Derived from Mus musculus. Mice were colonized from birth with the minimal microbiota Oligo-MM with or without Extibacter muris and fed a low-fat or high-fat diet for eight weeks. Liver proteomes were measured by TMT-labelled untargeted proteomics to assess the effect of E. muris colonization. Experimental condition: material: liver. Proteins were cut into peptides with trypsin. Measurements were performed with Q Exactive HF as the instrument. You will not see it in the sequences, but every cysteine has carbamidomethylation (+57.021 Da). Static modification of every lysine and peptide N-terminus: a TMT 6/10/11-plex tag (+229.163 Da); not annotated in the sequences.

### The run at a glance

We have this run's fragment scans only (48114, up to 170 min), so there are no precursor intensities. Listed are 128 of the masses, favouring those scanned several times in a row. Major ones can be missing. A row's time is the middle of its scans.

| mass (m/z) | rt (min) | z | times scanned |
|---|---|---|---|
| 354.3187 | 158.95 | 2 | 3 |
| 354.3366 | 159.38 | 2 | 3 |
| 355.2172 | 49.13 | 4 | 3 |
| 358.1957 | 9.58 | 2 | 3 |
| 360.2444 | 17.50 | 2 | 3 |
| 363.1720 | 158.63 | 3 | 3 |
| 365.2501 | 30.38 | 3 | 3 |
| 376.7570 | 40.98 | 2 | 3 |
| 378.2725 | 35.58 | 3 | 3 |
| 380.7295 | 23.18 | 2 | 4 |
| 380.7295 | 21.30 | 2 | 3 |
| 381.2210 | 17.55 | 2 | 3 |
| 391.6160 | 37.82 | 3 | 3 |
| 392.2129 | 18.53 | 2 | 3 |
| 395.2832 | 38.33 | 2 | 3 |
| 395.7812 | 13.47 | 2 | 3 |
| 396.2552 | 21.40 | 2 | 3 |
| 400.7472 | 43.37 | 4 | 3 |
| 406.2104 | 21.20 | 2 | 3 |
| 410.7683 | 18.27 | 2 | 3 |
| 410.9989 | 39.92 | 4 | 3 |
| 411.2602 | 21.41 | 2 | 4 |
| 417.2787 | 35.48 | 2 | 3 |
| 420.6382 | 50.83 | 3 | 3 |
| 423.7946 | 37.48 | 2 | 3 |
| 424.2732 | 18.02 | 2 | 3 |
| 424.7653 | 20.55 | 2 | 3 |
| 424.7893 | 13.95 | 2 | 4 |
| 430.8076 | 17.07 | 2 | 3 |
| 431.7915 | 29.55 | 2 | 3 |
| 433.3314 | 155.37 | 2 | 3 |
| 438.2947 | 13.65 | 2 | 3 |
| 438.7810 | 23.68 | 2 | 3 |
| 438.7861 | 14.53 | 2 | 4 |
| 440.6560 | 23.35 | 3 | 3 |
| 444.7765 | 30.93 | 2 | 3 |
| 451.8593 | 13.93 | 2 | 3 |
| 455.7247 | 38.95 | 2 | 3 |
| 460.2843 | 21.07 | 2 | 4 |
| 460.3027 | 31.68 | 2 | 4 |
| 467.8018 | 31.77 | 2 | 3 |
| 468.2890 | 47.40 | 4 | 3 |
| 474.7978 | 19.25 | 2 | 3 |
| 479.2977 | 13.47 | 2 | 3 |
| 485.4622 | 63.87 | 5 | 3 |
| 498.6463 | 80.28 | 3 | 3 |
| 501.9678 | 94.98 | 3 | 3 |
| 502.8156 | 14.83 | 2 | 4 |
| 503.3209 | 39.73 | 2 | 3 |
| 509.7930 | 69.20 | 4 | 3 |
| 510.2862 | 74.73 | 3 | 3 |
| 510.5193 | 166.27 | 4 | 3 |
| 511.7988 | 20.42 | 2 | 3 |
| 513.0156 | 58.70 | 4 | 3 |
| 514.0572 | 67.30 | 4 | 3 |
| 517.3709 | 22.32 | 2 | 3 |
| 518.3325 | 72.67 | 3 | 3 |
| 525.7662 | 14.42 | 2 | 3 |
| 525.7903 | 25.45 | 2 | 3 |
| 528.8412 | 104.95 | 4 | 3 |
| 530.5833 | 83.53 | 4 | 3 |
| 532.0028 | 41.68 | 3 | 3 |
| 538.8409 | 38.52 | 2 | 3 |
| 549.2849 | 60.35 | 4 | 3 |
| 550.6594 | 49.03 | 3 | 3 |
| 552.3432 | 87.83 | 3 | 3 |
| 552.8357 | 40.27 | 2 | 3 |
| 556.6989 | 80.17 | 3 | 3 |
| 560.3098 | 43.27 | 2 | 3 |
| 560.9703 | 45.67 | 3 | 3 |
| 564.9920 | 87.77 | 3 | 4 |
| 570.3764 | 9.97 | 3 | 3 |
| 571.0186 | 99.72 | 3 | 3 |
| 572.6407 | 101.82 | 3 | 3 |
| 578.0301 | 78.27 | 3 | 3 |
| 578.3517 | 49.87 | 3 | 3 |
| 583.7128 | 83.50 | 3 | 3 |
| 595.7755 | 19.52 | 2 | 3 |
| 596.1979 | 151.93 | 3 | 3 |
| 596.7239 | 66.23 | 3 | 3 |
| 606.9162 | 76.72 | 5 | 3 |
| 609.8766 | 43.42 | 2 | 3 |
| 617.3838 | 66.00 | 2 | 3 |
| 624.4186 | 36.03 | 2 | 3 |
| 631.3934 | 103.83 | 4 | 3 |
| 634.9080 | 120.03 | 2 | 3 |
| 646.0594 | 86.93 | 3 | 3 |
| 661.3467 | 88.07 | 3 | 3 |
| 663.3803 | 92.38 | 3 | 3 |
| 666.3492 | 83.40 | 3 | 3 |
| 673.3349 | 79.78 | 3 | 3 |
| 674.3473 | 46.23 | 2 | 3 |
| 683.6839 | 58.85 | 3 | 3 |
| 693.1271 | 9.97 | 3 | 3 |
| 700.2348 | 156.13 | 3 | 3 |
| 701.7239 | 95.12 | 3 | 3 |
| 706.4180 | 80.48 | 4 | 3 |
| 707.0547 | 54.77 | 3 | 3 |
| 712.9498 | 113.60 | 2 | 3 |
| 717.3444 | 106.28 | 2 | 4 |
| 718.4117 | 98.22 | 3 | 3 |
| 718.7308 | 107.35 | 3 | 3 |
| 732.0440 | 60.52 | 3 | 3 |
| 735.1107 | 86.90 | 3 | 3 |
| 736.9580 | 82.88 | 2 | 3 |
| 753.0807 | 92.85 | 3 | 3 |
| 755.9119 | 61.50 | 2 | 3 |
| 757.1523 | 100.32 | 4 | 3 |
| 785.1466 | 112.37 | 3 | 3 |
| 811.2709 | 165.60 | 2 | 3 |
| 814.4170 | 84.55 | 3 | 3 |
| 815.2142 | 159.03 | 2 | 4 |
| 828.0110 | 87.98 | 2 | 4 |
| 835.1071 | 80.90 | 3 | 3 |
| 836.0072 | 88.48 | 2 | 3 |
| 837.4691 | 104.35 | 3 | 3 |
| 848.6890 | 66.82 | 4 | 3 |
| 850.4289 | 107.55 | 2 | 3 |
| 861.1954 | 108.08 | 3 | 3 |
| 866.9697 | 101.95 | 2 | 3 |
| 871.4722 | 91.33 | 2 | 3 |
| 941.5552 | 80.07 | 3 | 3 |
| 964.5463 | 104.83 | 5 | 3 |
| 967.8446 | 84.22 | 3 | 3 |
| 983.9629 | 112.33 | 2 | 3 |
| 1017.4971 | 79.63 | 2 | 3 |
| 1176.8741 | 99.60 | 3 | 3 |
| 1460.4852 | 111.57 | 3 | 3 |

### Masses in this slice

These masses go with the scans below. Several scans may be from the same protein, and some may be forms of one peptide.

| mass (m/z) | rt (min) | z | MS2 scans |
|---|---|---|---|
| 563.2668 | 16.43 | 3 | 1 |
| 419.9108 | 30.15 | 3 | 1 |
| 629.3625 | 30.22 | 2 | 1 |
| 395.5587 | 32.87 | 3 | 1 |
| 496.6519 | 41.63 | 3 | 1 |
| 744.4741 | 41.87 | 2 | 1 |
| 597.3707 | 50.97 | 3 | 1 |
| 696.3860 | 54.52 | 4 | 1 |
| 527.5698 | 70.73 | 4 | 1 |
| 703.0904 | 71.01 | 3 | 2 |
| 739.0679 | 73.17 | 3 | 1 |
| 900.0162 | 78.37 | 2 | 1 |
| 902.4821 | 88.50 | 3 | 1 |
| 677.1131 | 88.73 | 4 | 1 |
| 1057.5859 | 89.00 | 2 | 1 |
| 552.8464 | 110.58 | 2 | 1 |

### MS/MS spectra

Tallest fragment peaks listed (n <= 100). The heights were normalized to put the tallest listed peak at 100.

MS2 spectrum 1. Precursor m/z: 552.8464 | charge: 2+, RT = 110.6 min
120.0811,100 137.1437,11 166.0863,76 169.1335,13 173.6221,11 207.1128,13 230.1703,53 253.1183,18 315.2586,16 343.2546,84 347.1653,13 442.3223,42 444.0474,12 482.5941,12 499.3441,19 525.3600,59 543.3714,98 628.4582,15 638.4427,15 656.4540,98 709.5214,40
Sequence: LVTLPVSF [secure]
Ion assignments: 120.0811 -> imm(F) | 166.0863 -> y1 | 230.1703 -> cleaved tag | 253.1183 -> y2 | 315.2586 -> a1 | 343.2546 -> b1 | 442.3223 -> b2 | 525.3600 -> b3-H2O | 543.3714 -> b3 | 628.4582 -> a4 | 638.4427 -> b4-H2O | 656.4540 -> b4

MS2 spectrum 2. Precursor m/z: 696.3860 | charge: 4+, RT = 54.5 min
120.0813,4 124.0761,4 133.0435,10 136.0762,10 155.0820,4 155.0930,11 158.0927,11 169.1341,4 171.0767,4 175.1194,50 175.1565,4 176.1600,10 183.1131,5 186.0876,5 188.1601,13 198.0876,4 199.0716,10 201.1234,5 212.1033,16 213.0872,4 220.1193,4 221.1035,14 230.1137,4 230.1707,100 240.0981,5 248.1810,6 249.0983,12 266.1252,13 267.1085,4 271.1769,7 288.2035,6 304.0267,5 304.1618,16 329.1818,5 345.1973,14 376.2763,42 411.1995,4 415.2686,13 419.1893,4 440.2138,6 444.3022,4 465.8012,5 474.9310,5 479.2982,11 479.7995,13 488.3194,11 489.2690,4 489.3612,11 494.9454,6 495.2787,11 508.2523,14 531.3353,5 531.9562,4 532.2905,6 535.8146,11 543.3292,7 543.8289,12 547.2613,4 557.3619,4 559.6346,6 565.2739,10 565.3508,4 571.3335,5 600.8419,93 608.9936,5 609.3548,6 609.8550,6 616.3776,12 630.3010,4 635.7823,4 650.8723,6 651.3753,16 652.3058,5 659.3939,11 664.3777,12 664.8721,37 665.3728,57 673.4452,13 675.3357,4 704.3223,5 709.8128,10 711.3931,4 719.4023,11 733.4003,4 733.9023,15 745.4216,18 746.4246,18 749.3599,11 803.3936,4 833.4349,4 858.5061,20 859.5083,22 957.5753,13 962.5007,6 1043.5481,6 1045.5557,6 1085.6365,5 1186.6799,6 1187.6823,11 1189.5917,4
Sequence: KQNQQDQHQTQVLEQSILR at M+3 [probable]; alternatively KQNQQDQHQ(deam)TQVLEQSILR at M+2 [outside chance]
Either deamidation, or the instrument picked a heavier isotope.
Ion assignments under the best match: 158.0927 -> y1-NH3 | 175.1194 -> y1 | 230.1707 -> cleaved tag | 271.1769 -> y2-NH3 | 288.2035 -> y2 | 329.1818 -> TQV internal | 415.2686 -> b3^2+ | 479.2982 -> b4^2+ | 479.7995 -> b4^2+ M+1 | 488.3194 -> y4 | 489.2690 -> b8^3+ | 531.9562 -> b9^3+ | 532.2905 -> b9^3+ M+1 | 543.3292 -> b5^2+ | 543.8289 -> b5^2+ M+1 | 600.8419 -> b6^2+ | 616.3776 -> y5 | 664.8721 -> b7^2+ | 665.3728 -> b7^2+ M+1 | 733.4003 -> b8^2+ | 733.9023 -> b8^2+ M+1 | 745.4216 -> y6 | 746.4246 -> y6 M+1 | 858.5061 -> y7 | 859.5083 -> y7 M+1 | 1186.6799 -> y10 | 1187.6823 -> y10 M+1

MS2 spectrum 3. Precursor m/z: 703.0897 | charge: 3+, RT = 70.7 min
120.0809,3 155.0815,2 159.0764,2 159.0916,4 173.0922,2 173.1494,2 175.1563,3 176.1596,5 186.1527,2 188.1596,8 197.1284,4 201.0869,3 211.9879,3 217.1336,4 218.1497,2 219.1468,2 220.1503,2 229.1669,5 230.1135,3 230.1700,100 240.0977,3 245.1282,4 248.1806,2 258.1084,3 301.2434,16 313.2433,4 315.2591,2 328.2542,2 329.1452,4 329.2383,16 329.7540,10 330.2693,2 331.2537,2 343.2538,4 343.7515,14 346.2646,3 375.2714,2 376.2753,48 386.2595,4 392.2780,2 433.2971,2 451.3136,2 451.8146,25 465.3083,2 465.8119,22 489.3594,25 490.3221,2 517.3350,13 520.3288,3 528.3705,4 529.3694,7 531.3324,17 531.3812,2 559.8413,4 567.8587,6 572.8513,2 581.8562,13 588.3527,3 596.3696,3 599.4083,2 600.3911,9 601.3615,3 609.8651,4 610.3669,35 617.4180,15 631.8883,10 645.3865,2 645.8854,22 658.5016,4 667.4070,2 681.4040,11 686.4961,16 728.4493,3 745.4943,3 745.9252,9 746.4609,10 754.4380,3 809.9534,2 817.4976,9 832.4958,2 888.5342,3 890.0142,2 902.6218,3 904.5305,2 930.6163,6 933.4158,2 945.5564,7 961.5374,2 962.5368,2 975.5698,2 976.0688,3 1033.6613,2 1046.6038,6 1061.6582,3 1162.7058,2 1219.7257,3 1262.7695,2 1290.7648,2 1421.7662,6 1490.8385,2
Sequence: VKPFMTGAAEQIK [secure]
Ion assignments: 120.0809 -> imm(F) | 159.0764 -> TG internal | 173.0922 -> AE-CO internal | 201.0869 -> AE internal | 217.1336 -> PF-CO internal | 230.1135 -> TGA internal | 230.1700 -> cleaved tag | 240.0977 -> EQ-H2O internal | 245.1282 -> PF internal | 258.1084 -> EQ internal | 301.2434 -> a1 | 329.1452 -> AEQ internal | 329.2383 -> b1 | 343.7515 -> b2^2+ | 376.2753 -> y1 | 392.2780 -> b3^2+ | 465.8119 -> b4^2+ | 489.3594 -> y2 | 531.3324 -> b5^2+ | 572.8513 -> b6-H2O^2+ | 581.8562 -> b6^2+ | 599.4083 -> y3-H2O | 600.3911 -> y3-NH3 | 601.3615 -> b7-H2O^2+ | 610.3669 -> b7^2+ | 617.4180 -> y3 | 645.8854 -> b8^2+ | 658.5016 -> a2 | 681.4040 -> b9^2+ | 686.4961 -> b2 | 728.4493 -> y4-H2O | 745.9252 -> b10^2+ | 746.4609 -> y4 | 809.9534 -> b11^2+ | 817.4976 -> y5 | 888.5342 -> y6 | 890.0142 -> y12^2+ | 902.6218 -> a4 | 930.6163 -> b4 | 945.5564 -> y7 | 1033.6613 -> a5 | 1046.6038 -> y8 | 1061.6582 -> b5 | 1162.7058 -> b6 | 1219.7257 -> b7 | 1262.7695 -> a8 | 1290.7648 -> b8 | 1421.7662 -> y11 | 1490.8385 -> b10

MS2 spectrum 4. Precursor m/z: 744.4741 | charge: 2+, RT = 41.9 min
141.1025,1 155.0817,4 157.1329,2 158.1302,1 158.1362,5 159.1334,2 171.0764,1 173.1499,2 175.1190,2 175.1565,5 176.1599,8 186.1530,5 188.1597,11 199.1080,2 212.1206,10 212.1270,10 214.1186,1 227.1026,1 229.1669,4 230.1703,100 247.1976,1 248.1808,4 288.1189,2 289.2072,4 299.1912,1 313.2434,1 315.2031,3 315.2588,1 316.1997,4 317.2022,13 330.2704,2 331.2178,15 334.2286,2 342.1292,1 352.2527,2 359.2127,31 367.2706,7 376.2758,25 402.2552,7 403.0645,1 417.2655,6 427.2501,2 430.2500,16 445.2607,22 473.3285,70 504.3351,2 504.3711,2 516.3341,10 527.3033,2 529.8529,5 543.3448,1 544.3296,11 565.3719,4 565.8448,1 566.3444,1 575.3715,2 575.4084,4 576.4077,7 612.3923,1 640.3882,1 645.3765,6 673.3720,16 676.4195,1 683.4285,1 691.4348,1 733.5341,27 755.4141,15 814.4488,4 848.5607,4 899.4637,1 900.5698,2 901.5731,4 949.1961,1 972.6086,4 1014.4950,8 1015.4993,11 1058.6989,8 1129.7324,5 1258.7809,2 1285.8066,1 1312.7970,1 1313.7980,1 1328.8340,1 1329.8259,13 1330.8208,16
Sequence: EAPIDKK [secure]
Ion assignments: 230.1703 -> cleaved tag | 331.2178 -> a1 | 359.2127 -> b1 | 376.2758 -> y1 | 402.2552 -> a2 | 430.2500 -> b2 | 527.3033 -> b3 | 529.8529 -> y5^2+ | 565.3719 -> y6^2+ | 612.3923 -> a4 | 640.3882 -> b4 | 683.4285 -> PIDK internal | 733.5341 -> y2 | 755.4141 -> b5 | 848.5607 -> y3 | 1058.6989 -> y5 | 1129.7324 -> y6
Probably mixed in: SQVEPEDPK (2+, m/z 743.91): 445.2607 -> b2 | 473.3285 -> y2 | 544.3296 -> b3 | 673.3720 -> b4 | 814.4488 -> y5 | 899.4637 -> b6 | 1014.4950 -> b7

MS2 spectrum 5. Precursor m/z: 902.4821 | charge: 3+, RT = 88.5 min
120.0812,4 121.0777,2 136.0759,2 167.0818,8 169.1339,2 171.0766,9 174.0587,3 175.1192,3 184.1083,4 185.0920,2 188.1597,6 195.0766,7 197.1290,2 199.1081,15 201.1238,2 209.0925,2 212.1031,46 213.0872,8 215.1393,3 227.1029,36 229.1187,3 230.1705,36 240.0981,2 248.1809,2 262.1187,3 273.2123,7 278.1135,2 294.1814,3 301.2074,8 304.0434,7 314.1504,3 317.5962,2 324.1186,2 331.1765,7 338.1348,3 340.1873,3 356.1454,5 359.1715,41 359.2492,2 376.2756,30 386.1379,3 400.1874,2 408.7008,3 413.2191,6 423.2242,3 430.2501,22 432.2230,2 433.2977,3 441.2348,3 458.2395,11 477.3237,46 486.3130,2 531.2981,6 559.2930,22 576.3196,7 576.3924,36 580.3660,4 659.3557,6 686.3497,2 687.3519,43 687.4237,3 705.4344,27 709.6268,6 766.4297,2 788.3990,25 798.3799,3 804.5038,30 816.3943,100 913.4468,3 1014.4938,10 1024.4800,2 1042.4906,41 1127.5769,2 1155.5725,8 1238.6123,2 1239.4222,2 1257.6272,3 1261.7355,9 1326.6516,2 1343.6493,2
Sequence: AEEQEPELTSTPNFVVEVTK [secure]
Ion assignments: 120.0812 -> imm(F) | 184.1083 -> PN-CO internal | 197.1290 -> LT-H2O internal | 199.1081 -> TP internal | 201.1238 -> VT internal | 209.0925 -> EP-H2O internal | 212.1031 -> PN internal | 215.1393 -> LT internal | 227.1029 -> EP internal | 229.1187 -> VE internal | 230.1705 -> cleaved tag | 262.1187 -> NF internal | 273.2123 -> a1 | 301.2074 -> b1 | 338.1348 -> EPE-H2O internal | 340.1873 -> PEL internal | 356.1454 -> EPE internal | 359.1715 -> PNF internal | 359.2492 -> y1-NH3 | 376.2756 -> y1 | 430.2501 -> b2 | 441.2348 -> PELT internal | 458.2395 -> PNFV internal | 477.3237 -> y2 | 531.2981 -> a3 | 559.2930 -> b3 | 576.3924 -> y3 | 659.3557 -> a4 | 686.3497 -> PNFVVE internal | 687.3519 -> b4 | 687.4237 -> y4-H2O | 705.4344 -> y4 | 788.3990 -> a5 | 798.3799 -> b5-H2O | 804.5038 -> y5 | 816.3943 -> b5 | 913.4468 -> b6 | 1014.4938 -> a7 | 1024.4800 -> b7-H2O | 1042.4906 -> b7 | 1127.5769 -> a8 | 1155.5725 -> b8 | 1238.6123 -> b9-H2O | 1261.7355 -> y9 | 1343.6493 -> b10

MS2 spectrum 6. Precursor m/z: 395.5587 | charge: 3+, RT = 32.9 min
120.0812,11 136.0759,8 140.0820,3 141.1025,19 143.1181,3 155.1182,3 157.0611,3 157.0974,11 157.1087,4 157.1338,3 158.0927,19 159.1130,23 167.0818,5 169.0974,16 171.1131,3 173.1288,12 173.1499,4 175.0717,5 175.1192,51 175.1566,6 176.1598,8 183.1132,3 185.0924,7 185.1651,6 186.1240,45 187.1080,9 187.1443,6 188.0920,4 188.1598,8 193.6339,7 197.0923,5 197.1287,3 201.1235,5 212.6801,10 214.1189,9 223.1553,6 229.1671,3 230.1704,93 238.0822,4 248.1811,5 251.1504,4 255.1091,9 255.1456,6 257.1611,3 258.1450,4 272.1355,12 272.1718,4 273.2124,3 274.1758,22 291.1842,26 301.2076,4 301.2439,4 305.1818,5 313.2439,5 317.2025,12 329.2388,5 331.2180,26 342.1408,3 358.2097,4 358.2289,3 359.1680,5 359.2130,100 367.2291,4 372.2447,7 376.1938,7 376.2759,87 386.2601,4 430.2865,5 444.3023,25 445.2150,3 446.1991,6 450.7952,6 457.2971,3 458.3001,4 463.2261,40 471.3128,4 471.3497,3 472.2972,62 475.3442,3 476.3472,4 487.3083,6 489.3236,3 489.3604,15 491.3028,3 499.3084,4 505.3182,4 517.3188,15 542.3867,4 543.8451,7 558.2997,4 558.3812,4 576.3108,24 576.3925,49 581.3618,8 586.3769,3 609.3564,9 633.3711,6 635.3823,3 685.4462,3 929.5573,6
Sequence: ELHLSSNR [secure]
Ion assignments: 157.1087 -> y1-H2O | 158.0927 -> y1-NH3 | 175.1192 -> y1 | 230.1704 -> cleaved tag | 272.1355 -> y2-NH3 | 305.1818 -> b3^2+ | 331.2180 -> a1 | 359.1680 -> y3-NH3 | 359.2130 -> b1 | 376.1938 -> y3 | 444.3023 -> a2 | 445.2150 -> y4-H2O | 446.1991 -> y4-NH3 | 463.2261 -> y4 | 472.2972 -> b2 | 558.2997 -> y5-H2O | 576.3108 -> y5 | 581.3618 -> a3 | 609.3564 -> b3

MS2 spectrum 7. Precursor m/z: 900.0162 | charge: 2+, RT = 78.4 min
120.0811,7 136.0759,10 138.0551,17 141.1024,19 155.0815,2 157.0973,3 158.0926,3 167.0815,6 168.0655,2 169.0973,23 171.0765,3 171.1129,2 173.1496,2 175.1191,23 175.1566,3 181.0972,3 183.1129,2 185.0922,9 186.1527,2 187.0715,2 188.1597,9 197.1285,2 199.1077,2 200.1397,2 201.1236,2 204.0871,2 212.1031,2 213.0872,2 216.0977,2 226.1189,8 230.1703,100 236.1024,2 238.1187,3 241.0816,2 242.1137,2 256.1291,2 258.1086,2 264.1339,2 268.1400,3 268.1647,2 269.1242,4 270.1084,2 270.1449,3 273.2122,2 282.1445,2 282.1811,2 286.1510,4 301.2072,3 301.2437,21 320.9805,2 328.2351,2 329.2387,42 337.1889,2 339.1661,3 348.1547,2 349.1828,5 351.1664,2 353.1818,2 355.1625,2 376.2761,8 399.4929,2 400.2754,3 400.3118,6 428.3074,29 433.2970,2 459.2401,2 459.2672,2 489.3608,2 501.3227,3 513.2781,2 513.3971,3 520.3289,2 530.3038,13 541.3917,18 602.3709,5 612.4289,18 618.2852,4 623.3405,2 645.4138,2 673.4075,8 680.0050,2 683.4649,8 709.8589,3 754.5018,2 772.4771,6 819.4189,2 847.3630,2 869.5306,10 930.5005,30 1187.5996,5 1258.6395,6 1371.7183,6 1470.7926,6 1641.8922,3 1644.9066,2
Sequence: VVLAAADLGTEAGVQR [secure]
Ion assignments: 157.0973 -> GV internal | 158.0926 -> y1-NH3 | 171.1129 -> LG internal | 175.1191 -> y1 | 187.0715 -> AD internal | 230.1703 -> cleaved tag | 258.1086 -> AAD internal | 286.1510 -> y2-NH3 | 301.2437 -> a1 | 329.2387 -> b1 | 400.3118 -> a2 | 428.3074 -> b2 | 459.2672 -> y4 | 513.2781 -> y5-NH3 | 513.3971 -> a3 | 530.3038 -> y5 | 541.3917 -> b3 | 612.4289 -> b4 | 683.4649 -> b5 | 754.5018 -> b6 | 869.5306 -> b7 | 930.5005 -> y9 | 1187.5996 -> y12 | 1258.6395 -> y13 | 1371.7183 -> y14 | 1470.7926 -> y15

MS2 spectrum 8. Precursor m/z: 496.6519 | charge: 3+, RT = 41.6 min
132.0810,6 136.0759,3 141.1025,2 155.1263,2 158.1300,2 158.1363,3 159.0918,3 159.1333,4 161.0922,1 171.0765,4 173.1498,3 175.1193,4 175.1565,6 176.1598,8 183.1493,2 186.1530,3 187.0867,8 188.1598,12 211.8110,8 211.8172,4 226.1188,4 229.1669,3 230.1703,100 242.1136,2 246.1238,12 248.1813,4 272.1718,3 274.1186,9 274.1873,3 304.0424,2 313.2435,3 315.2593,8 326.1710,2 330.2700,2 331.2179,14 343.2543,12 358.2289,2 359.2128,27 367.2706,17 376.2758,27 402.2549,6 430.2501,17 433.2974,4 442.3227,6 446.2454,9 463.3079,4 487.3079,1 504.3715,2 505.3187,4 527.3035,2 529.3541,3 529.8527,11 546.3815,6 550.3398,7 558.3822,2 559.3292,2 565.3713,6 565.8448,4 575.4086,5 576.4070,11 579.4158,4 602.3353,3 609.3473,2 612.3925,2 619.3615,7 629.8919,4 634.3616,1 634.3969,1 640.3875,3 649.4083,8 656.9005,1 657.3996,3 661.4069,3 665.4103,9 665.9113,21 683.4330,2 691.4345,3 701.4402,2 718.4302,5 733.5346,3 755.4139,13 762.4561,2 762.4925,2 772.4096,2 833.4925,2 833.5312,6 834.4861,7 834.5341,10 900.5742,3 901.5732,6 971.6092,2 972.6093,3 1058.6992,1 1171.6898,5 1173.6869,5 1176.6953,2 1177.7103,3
Same neutral mass as scan 4, in a different charge state and at about the same time. Recurring here: that scan's b3, b4, b5, y1, y2, y5, y5^2+ and y6^2+.
Sequence: EAPIDKK [secure]
Ion assignments: 230.1703 -> cleaved tag | 326.1710 -> PID internal | 331.2179 -> a1 | 359.2128 -> b1 | 367.2706 -> y2^2+ | 376.2758 -> y1 | 402.2549 -> a2 | 430.2501 -> b2 | 527.3035 -> b3 | 529.8527 -> y5^2+ | 565.3713 -> y6^2+ | 612.3925 -> a4 | 640.3875 -> b4 | 683.4330 -> PIDK internal | 733.5346 -> y2 | 755.4139 -> b5 | 1058.6992 -> y5

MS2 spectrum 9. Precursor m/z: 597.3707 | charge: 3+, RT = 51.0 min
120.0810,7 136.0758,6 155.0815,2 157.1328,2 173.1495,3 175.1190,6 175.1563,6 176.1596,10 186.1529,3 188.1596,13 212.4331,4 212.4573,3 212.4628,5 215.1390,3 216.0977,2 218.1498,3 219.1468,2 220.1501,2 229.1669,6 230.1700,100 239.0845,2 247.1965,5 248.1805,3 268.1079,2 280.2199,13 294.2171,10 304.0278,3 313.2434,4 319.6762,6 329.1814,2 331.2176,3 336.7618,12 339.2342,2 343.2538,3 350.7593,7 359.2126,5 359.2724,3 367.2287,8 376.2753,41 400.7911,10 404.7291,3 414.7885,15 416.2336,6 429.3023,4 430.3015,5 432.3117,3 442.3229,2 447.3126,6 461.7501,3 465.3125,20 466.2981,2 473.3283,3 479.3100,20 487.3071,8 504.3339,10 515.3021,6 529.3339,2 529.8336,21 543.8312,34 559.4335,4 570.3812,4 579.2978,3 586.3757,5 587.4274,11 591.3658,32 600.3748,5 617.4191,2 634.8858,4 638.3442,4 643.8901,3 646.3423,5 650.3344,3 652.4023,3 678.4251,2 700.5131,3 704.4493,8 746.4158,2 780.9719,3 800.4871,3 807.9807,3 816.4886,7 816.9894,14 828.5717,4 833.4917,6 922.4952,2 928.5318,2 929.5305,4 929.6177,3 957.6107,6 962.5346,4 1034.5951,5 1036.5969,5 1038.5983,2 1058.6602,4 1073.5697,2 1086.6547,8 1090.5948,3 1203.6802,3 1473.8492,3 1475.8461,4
Sequence: KIQEEISQK [secure]
Ion assignments: 230.1700 -> cleaved tag | 294.2171 -> b1^2+ | 329.1814 -> ISQ internal | 350.7593 -> b2^2+ | 376.2753 -> y1 | 414.7885 -> b3^2+ | 479.3100 -> b4^2+ | 487.3071 -> y2-NH3 | 504.3339 -> y2 | 543.8312 -> b5^2+ | 559.4335 -> a1 | 587.4274 -> b1 | 591.3658 -> y3 | 600.3748 -> b6^2+ | 634.8858 -> b7-H2O^2+ | 643.8901 -> b7^2+ | 700.5131 -> b2 | 704.4493 -> y4 | 828.5717 -> b3 | 833.4917 -> y5 | 929.6177 -> a4 | 957.6107 -> b4 | 962.5346 -> y6 | 1058.6602 -> a5 | 1073.5697 -> y7-NH3 | 1086.6547 -> b5 | 1090.5948 -> y7 | 1203.6802 -> y8

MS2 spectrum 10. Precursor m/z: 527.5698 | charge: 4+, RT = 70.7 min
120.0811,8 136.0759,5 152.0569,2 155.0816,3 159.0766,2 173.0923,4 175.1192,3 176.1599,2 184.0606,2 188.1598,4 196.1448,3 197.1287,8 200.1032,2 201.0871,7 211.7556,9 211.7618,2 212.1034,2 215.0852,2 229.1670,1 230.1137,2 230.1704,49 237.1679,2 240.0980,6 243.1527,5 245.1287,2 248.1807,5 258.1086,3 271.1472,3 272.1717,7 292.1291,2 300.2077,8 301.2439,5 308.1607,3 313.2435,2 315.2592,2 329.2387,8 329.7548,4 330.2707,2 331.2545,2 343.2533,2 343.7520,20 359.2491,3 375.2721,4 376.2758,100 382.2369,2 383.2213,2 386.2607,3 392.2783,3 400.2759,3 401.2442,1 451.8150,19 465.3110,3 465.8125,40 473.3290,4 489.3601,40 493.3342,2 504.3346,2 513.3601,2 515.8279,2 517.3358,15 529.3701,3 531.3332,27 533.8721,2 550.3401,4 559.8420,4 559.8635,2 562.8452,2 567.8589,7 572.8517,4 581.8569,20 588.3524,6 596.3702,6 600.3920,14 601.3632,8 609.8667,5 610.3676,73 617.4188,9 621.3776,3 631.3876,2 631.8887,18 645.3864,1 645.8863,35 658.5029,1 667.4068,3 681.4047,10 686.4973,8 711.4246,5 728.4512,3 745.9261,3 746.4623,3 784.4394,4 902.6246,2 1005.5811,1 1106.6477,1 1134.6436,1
Same neutral mass as scan 3, in a different charge state and at about the same time. The peaks in common include scan 3's b7^2+, b8^2+, b9^2+, b10^2+, y1, y2, y3 and y4.
Sequence: VKPFMTGAAEQIK [secure]
Ion assignments: 120.0811 -> imm(F) | 159.0766 -> TG internal | 173.0923 -> AE-CO internal | 200.1032 -> GAA internal | 201.0871 -> AE internal | 212.1034 -> TGA-H2O internal | 230.1137 -> TGA internal | 230.1704 -> cleaved tag | 240.0980 -> EQ-H2O internal | 245.1287 -> PF internal | 258.1086 -> EQ internal | 301.2439 -> a1 | 329.2387 -> b1 | 343.7520 -> b2^2+ | 359.2491 -> y1-NH3 | 376.2758 -> y1 | 392.2783 -> b3^2+ | 465.8125 -> b4^2+ | 489.3601 -> y2 | 531.3332 -> b5^2+ | 572.8517 -> b6-H2O^2+ | 581.8569 -> b6^2+ | 600.3920 -> y3-NH3 | 601.3632 -> b7-H2O^2+ | 610.3676 -> b7^2+ | 617.4188 -> y3 | 645.8863 -> b8^2+ | 658.5029 -> a2 | 681.4047 -> b9^2+ | 686.4973 -> b2 | 728.4512 -> y4-H2O | 745.9261 -> b10^2+ | 746.4623 -> y4

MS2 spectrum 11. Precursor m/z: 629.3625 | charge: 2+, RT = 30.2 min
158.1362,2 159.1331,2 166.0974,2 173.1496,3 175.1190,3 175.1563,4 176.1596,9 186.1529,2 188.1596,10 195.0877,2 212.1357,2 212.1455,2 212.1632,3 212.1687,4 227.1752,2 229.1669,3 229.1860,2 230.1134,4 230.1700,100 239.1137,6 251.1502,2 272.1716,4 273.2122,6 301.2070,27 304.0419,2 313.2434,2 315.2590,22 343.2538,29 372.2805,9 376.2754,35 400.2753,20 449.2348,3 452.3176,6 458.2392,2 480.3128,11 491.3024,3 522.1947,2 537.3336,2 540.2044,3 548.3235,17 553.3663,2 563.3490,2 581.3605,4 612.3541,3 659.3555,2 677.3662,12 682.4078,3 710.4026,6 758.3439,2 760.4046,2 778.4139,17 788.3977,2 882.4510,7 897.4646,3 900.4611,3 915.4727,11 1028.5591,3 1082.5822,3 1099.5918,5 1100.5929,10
Sequence: LHTEGDK [secure]
Ion assignments: 230.1700 -> cleaved tag | 239.1137 -> HT internal | 315.2590 -> a1 | 343.2538 -> b1 | 376.2754 -> y1 | 449.2348 -> y6-H2O^2+ | 452.3176 -> a2 | 458.2392 -> y6^2+ | 480.3128 -> b2 | 491.3024 -> y2 | 548.3235 -> y3 | 553.3663 -> a3 | 563.3490 -> b3-H2O | 581.3605 -> b3 | 659.3555 -> y4-H2O | 677.3662 -> y4 | 682.4078 -> a4 | 710.4026 -> b4 | 760.4046 -> y5-H2O | 778.4139 -> y5 | 882.4510 -> b6 | 897.4646 -> y6-H2O | 915.4727 -> y6

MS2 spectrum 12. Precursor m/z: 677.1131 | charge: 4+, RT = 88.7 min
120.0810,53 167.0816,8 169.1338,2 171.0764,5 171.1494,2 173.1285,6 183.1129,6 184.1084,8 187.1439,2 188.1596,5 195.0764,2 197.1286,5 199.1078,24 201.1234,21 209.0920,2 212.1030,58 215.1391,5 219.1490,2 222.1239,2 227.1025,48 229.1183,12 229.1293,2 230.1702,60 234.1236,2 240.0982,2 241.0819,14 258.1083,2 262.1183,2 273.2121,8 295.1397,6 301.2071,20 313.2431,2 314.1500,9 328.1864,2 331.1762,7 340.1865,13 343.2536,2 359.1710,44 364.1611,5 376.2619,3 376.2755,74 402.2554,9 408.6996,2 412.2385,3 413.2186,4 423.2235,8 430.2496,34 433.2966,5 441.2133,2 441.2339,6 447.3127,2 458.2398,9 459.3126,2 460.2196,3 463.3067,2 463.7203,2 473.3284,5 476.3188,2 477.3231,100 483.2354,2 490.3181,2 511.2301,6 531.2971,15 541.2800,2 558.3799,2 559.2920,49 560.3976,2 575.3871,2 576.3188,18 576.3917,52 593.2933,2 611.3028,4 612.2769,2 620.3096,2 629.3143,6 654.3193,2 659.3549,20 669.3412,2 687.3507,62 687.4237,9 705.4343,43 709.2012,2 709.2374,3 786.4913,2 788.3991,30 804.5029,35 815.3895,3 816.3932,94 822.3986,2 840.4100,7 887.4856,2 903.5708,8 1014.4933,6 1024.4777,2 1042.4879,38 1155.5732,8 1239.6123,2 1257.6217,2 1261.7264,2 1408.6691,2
Same neutral mass as scan 5, in a different charge state and at about the same time. Shared peaks include that scan's b7, b8, y1, y2, y3, y4, y5 and y9.
Sequence: AEEQEPELTSTPNFVVEVTK [secure]
Ion assignments: 120.0810 -> imm(F) | 173.1285 -> VT-CO internal | 183.1129 -> VT-H2O internal | 184.1084 -> PN-CO internal | 187.1439 -> LT-CO internal | 197.1286 -> LT-H2O internal | 199.1078 -> TP internal | 201.1234 -> VT internal | 209.0920 -> EP-H2O internal | 212.1030 -> PN internal | 215.1391 -> LT internal | 227.1025 -> EP internal | 229.1183 -> VE internal | 230.1702 -> cleaved tag | 234.1236 -> NF-CO internal | 240.0982 -> EQ-H2O internal | 258.1083 -> EQ internal | 262.1183 -> NF internal | 273.2121 -> a1 | 301.2071 -> b1 | 328.1864 -> VVE internal | 340.1865 -> PEL internal | 359.1710 -> PNF internal | 376.2755 -> y1 | 402.2554 -> a2 | 412.2385 -> b2-H2O | 430.2496 -> b2 | 441.2339 -> PELT internal | 458.2398 -> PNFV internal | 459.3126 -> y2-H2O | 460.2196 -> TPNF internal | 477.3231 -> y2 | 531.2971 -> a3 | 541.2800 -> b3-H2O | 558.3799 -> y3-H2O | 559.2920 -> b3 | 576.3917 -> y3 | 629.3143 -> PELTST internal | 659.3549 -> a4 | 669.3412 -> b4-H2O | 687.3507 -> b4 | 687.4237 -> y4-H2O | 705.4343 -> y4 | 786.4913 -> y5-H2O | 788.3991 -> a5 | 804.5029 -> y5 | 816.3932 -> b5 | 903.5708 -> y6 | 1014.4933 -> a7 | 1024.4777 -> b7-H2O | 1042.4879 -> b7 | 1155.5732 -> b8 | 1261.7264 -> y9

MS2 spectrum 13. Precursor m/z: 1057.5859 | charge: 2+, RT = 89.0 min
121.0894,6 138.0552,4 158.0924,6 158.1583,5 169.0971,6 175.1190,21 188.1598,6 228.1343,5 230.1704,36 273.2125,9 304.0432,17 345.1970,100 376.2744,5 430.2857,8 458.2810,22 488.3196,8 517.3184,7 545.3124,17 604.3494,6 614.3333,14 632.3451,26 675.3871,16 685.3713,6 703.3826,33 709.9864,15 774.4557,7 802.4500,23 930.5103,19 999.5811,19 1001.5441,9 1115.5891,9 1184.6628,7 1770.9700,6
Sequence: DISSAVQANPALTELSLR [secure]
Ion assignments: 158.0924 -> y1-NH3 | 169.0971 -> PA internal | 175.1190 -> y1 | 228.1343 -> VQ internal | 230.1704 -> cleaved tag | 345.1970 -> b1 | 430.2857 -> a2 | 458.2810 -> b2 | 488.3196 -> y4 | 517.3184 -> a3 | 545.3124 -> b3 | 604.3494 -> a4 | 614.3333 -> b4-H2O | 632.3451 -> b4 | 675.3871 -> a5 | 685.3713 -> b5-H2O | 703.3826 -> b5 | 774.4557 -> a6 | 802.4500 -> b6 | 930.5103 -> b7 | 999.5811 -> y9 | 1001.5441 -> b8 | 1115.5891 -> b9 | 1184.6628 -> y11

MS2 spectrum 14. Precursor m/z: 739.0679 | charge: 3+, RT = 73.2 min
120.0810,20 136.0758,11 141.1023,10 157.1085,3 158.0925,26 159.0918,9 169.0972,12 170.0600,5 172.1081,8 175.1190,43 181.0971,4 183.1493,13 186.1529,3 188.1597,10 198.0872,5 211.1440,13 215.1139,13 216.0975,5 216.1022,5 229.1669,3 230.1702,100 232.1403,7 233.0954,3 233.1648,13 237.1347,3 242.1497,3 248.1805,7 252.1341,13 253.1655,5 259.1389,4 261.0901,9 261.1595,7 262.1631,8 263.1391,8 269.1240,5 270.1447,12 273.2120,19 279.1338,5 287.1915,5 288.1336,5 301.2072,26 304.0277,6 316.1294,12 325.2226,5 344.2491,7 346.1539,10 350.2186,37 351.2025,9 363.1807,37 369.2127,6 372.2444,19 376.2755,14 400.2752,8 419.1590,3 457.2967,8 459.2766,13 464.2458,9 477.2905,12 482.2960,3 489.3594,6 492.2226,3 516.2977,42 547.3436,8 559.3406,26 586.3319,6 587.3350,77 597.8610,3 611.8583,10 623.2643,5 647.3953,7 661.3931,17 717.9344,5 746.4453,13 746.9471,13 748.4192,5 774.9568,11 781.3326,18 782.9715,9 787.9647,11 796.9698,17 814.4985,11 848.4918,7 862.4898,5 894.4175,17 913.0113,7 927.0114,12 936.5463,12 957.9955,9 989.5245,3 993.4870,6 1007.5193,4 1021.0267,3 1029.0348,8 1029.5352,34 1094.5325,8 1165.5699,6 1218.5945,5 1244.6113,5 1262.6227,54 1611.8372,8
Sequence: AASGAPLRPATVLGTMEMGR [secure]
Ion assignments: 141.1023 -> AP-CO internal | 157.1085 -> y1-H2O | 158.0925 -> y1-NH3 | 169.0972 -> AP internal | 175.1190 -> y1 | 183.1493 -> PL-CO internal | 198.0872 -> ASG-H2O internal | 211.1440 -> PL internal | 215.1139 -> y2-NH3 | 216.0975 -> ASG internal | 230.1702 -> cleaved tag | 232.1403 -> y2 | 233.0954 -> TM internal | 252.1341 -> PAT-H2O internal | 261.0901 -> ME internal | 270.1447 -> PAT internal | 273.2120 -> a1 | 301.2072 -> b1 | 344.2491 -> a2 | 346.1539 -> y3-NH3 | 363.1807 -> y3 | 369.2127 -> PATV internal | 372.2444 -> b2 | 419.1590 -> GTME internal | 459.2766 -> b3 | 477.2905 -> b8^2+ | 482.2960 -> PATVL internal | 492.2226 -> y4 | 516.2977 -> b4 | 559.3406 -> a5 | 587.3350 -> b5 | 611.8583 -> b11^2+ | 623.2643 -> y5 | 661.3931 -> b12^2+ | 717.9344 -> b13^2+ | 746.4453 -> b14^2+ | 746.9471 -> b14^2+ M+1 | 781.3326 -> y7 | 787.9647 -> b15-H2O^2+ | 796.9698 -> b15^2+ | 862.4898 -> b16^2+ | 894.4175 -> y8 | 927.0114 -> b17^2+ | 936.5463 -> b8-NH3 | 957.9955 -> y19^2+ | 993.4870 -> y9 | 1094.5325 -> y10 | 1165.5699 -> y11 | 1244.6113 -> y12-H2O | 1262.6227 -> y12 | 1611.8372 -> y15-NH3

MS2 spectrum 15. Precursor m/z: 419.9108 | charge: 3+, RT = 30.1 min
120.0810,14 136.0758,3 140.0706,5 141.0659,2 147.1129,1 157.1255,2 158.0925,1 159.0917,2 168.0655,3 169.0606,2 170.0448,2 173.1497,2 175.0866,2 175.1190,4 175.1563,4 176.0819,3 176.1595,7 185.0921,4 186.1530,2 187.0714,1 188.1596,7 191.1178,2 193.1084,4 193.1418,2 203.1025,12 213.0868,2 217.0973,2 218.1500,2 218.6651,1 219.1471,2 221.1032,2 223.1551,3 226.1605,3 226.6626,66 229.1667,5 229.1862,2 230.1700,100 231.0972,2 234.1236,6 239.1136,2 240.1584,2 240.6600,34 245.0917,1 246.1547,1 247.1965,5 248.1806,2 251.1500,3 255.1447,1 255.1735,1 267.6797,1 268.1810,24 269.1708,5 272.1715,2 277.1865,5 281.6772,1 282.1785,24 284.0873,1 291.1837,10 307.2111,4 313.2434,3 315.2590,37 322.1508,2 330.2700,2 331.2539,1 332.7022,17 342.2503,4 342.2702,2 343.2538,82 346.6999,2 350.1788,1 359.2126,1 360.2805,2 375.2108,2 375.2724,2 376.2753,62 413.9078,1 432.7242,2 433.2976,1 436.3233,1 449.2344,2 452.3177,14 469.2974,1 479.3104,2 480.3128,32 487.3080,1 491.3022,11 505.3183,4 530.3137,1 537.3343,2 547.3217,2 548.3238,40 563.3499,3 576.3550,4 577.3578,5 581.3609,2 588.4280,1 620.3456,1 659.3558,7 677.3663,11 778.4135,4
Same neutral mass as scan 11, at another charge and at about the same time. Recurring here: scan 11's b1, b2, b3, y1, y2, y3, y4 and y5.
Sequence: LHTEGDK [secure]
Ion assignments: 169.0606 -> EG-H2O internal | 187.0714 -> EG internal | 203.1025 -> TE-CO internal | 213.0868 -> TE-H2O internal | 221.1032 -> HT-H2O internal | 230.1700 -> cleaved tag | 231.0972 -> TE internal | 239.1136 -> HT internal | 240.6600 -> b2^2+ | 246.1547 -> y2^2+ | 282.1785 -> b3-H2O^2+ | 291.1837 -> b3^2+ | 315.2590 -> a1 | 343.2538 -> b1 | 346.6999 -> b4-H2O^2+ | 375.2108 -> b5-H2O^2+ | 376.2753 -> y1 | 413.9078 -> parent-H2O^3+ | 432.7242 -> b6-H2O^2+ | 449.2344 -> y6-H2O^2+ | 452.3177 -> a2 | 480.3128 -> b2 | 491.3022 -> y2 | 530.3137 -> y3-H2O | 548.3238 -> y3 | 563.3499 -> b3-H2O | 581.3609 -> b3 | 659.3558 -> y4-H2O | 677.3663 -> y4 | 778.4135 -> y5

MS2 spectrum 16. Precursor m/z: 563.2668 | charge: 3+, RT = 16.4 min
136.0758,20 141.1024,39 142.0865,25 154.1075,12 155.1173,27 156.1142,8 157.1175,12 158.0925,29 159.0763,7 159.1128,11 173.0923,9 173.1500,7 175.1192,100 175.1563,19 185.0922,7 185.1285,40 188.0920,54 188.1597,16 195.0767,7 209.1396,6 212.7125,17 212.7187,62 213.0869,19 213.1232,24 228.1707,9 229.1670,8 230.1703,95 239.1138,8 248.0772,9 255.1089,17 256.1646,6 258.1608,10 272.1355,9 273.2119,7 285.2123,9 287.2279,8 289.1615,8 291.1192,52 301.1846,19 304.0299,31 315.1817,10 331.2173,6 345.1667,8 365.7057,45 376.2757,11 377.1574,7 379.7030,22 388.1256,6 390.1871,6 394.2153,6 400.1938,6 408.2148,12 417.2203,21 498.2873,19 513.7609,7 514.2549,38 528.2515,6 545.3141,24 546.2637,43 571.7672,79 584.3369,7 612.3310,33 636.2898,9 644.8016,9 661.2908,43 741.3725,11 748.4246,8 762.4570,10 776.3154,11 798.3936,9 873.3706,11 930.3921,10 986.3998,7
Sequence: ERNEGPDDEQNR [secure]
Ion assignments: 158.0925 -> y1-NH3 | 175.1192 -> y1 | 230.1703 -> cleaved tag | 258.1608 -> b2^2+ | 272.1355 -> y2-NH3 | 289.1615 -> y2 | 315.1817 -> b3^2+ | 331.2173 -> a1 | 379.7030 -> b4^2+ | 400.1938 -> y3-NH3 | 408.2148 -> b5^2+ | 417.2203 -> y3 | 498.2873 -> b2-NH3 | 514.2549 -> b7^2+ | 528.2515 -> y4-H2O | 546.2637 -> y4 | 571.7672 -> b8^2+ | 612.3310 -> b3-NH3 | 636.2898 -> b9^2+ | 661.2908 -> y5 | 741.3725 -> b4-NH3 | 776.3154 -> y6 | 798.3936 -> b5-NH3 | 873.3706 -> y7 | 930.3921 -> y8

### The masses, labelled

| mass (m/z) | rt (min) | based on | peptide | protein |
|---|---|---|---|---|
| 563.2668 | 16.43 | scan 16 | ERNEGPDDEQNR | Palmd |
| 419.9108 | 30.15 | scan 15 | LHTEGDK | C1qbp |
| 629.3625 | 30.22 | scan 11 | LHTEGDK | C1qbp |
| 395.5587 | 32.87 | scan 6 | ELHLSSNR | Lrg1 |
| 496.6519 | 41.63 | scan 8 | EAPIDKK | Myl12b (or a close relative) |
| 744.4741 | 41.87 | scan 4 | EAPIDKK | Myl12b (or a close relative) |
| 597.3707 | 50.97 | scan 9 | KIQEEISQK | Palmd |
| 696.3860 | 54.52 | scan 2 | KQNQQDQHQTQVLEQSILR at M+3 | Palmd |
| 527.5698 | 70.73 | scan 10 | VKPFMTGAAEQIK | Tpt1 |
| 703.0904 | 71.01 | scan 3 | VKPFMTGAAEQIK | Tpt1 |
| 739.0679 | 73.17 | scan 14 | AASGAPLRPATVLGTMEMGR | Akr7a2 |
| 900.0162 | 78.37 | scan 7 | VVLAAADLGTEAGVQR | Spr |
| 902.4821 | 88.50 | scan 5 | AEEQEPELTSTPNFVVEVTK | a variant or close relative of C1qbp |
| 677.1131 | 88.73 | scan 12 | AEEQEPELTSTPNFVVEVTK | a variant or close relative of C1qbp |
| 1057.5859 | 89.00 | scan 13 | DISSAVQANPALTELSLR | Rnh1 |
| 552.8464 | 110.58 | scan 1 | LVTLPVSF | Lrrc59 |

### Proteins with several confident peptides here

- Scans 2, 9 and 16: 3 peptides of Palmdelphin (Palmd, Q9JHU2). These scans cover residues 19-27, 66-84 and 158-169 of its 551 residues.
- Scans 5, 11, 12 and 15: 2 peptides of Complement component 1 Q subcomponent-binding protein, mitochondrial (C1qbp, O35658) or of its close relatives.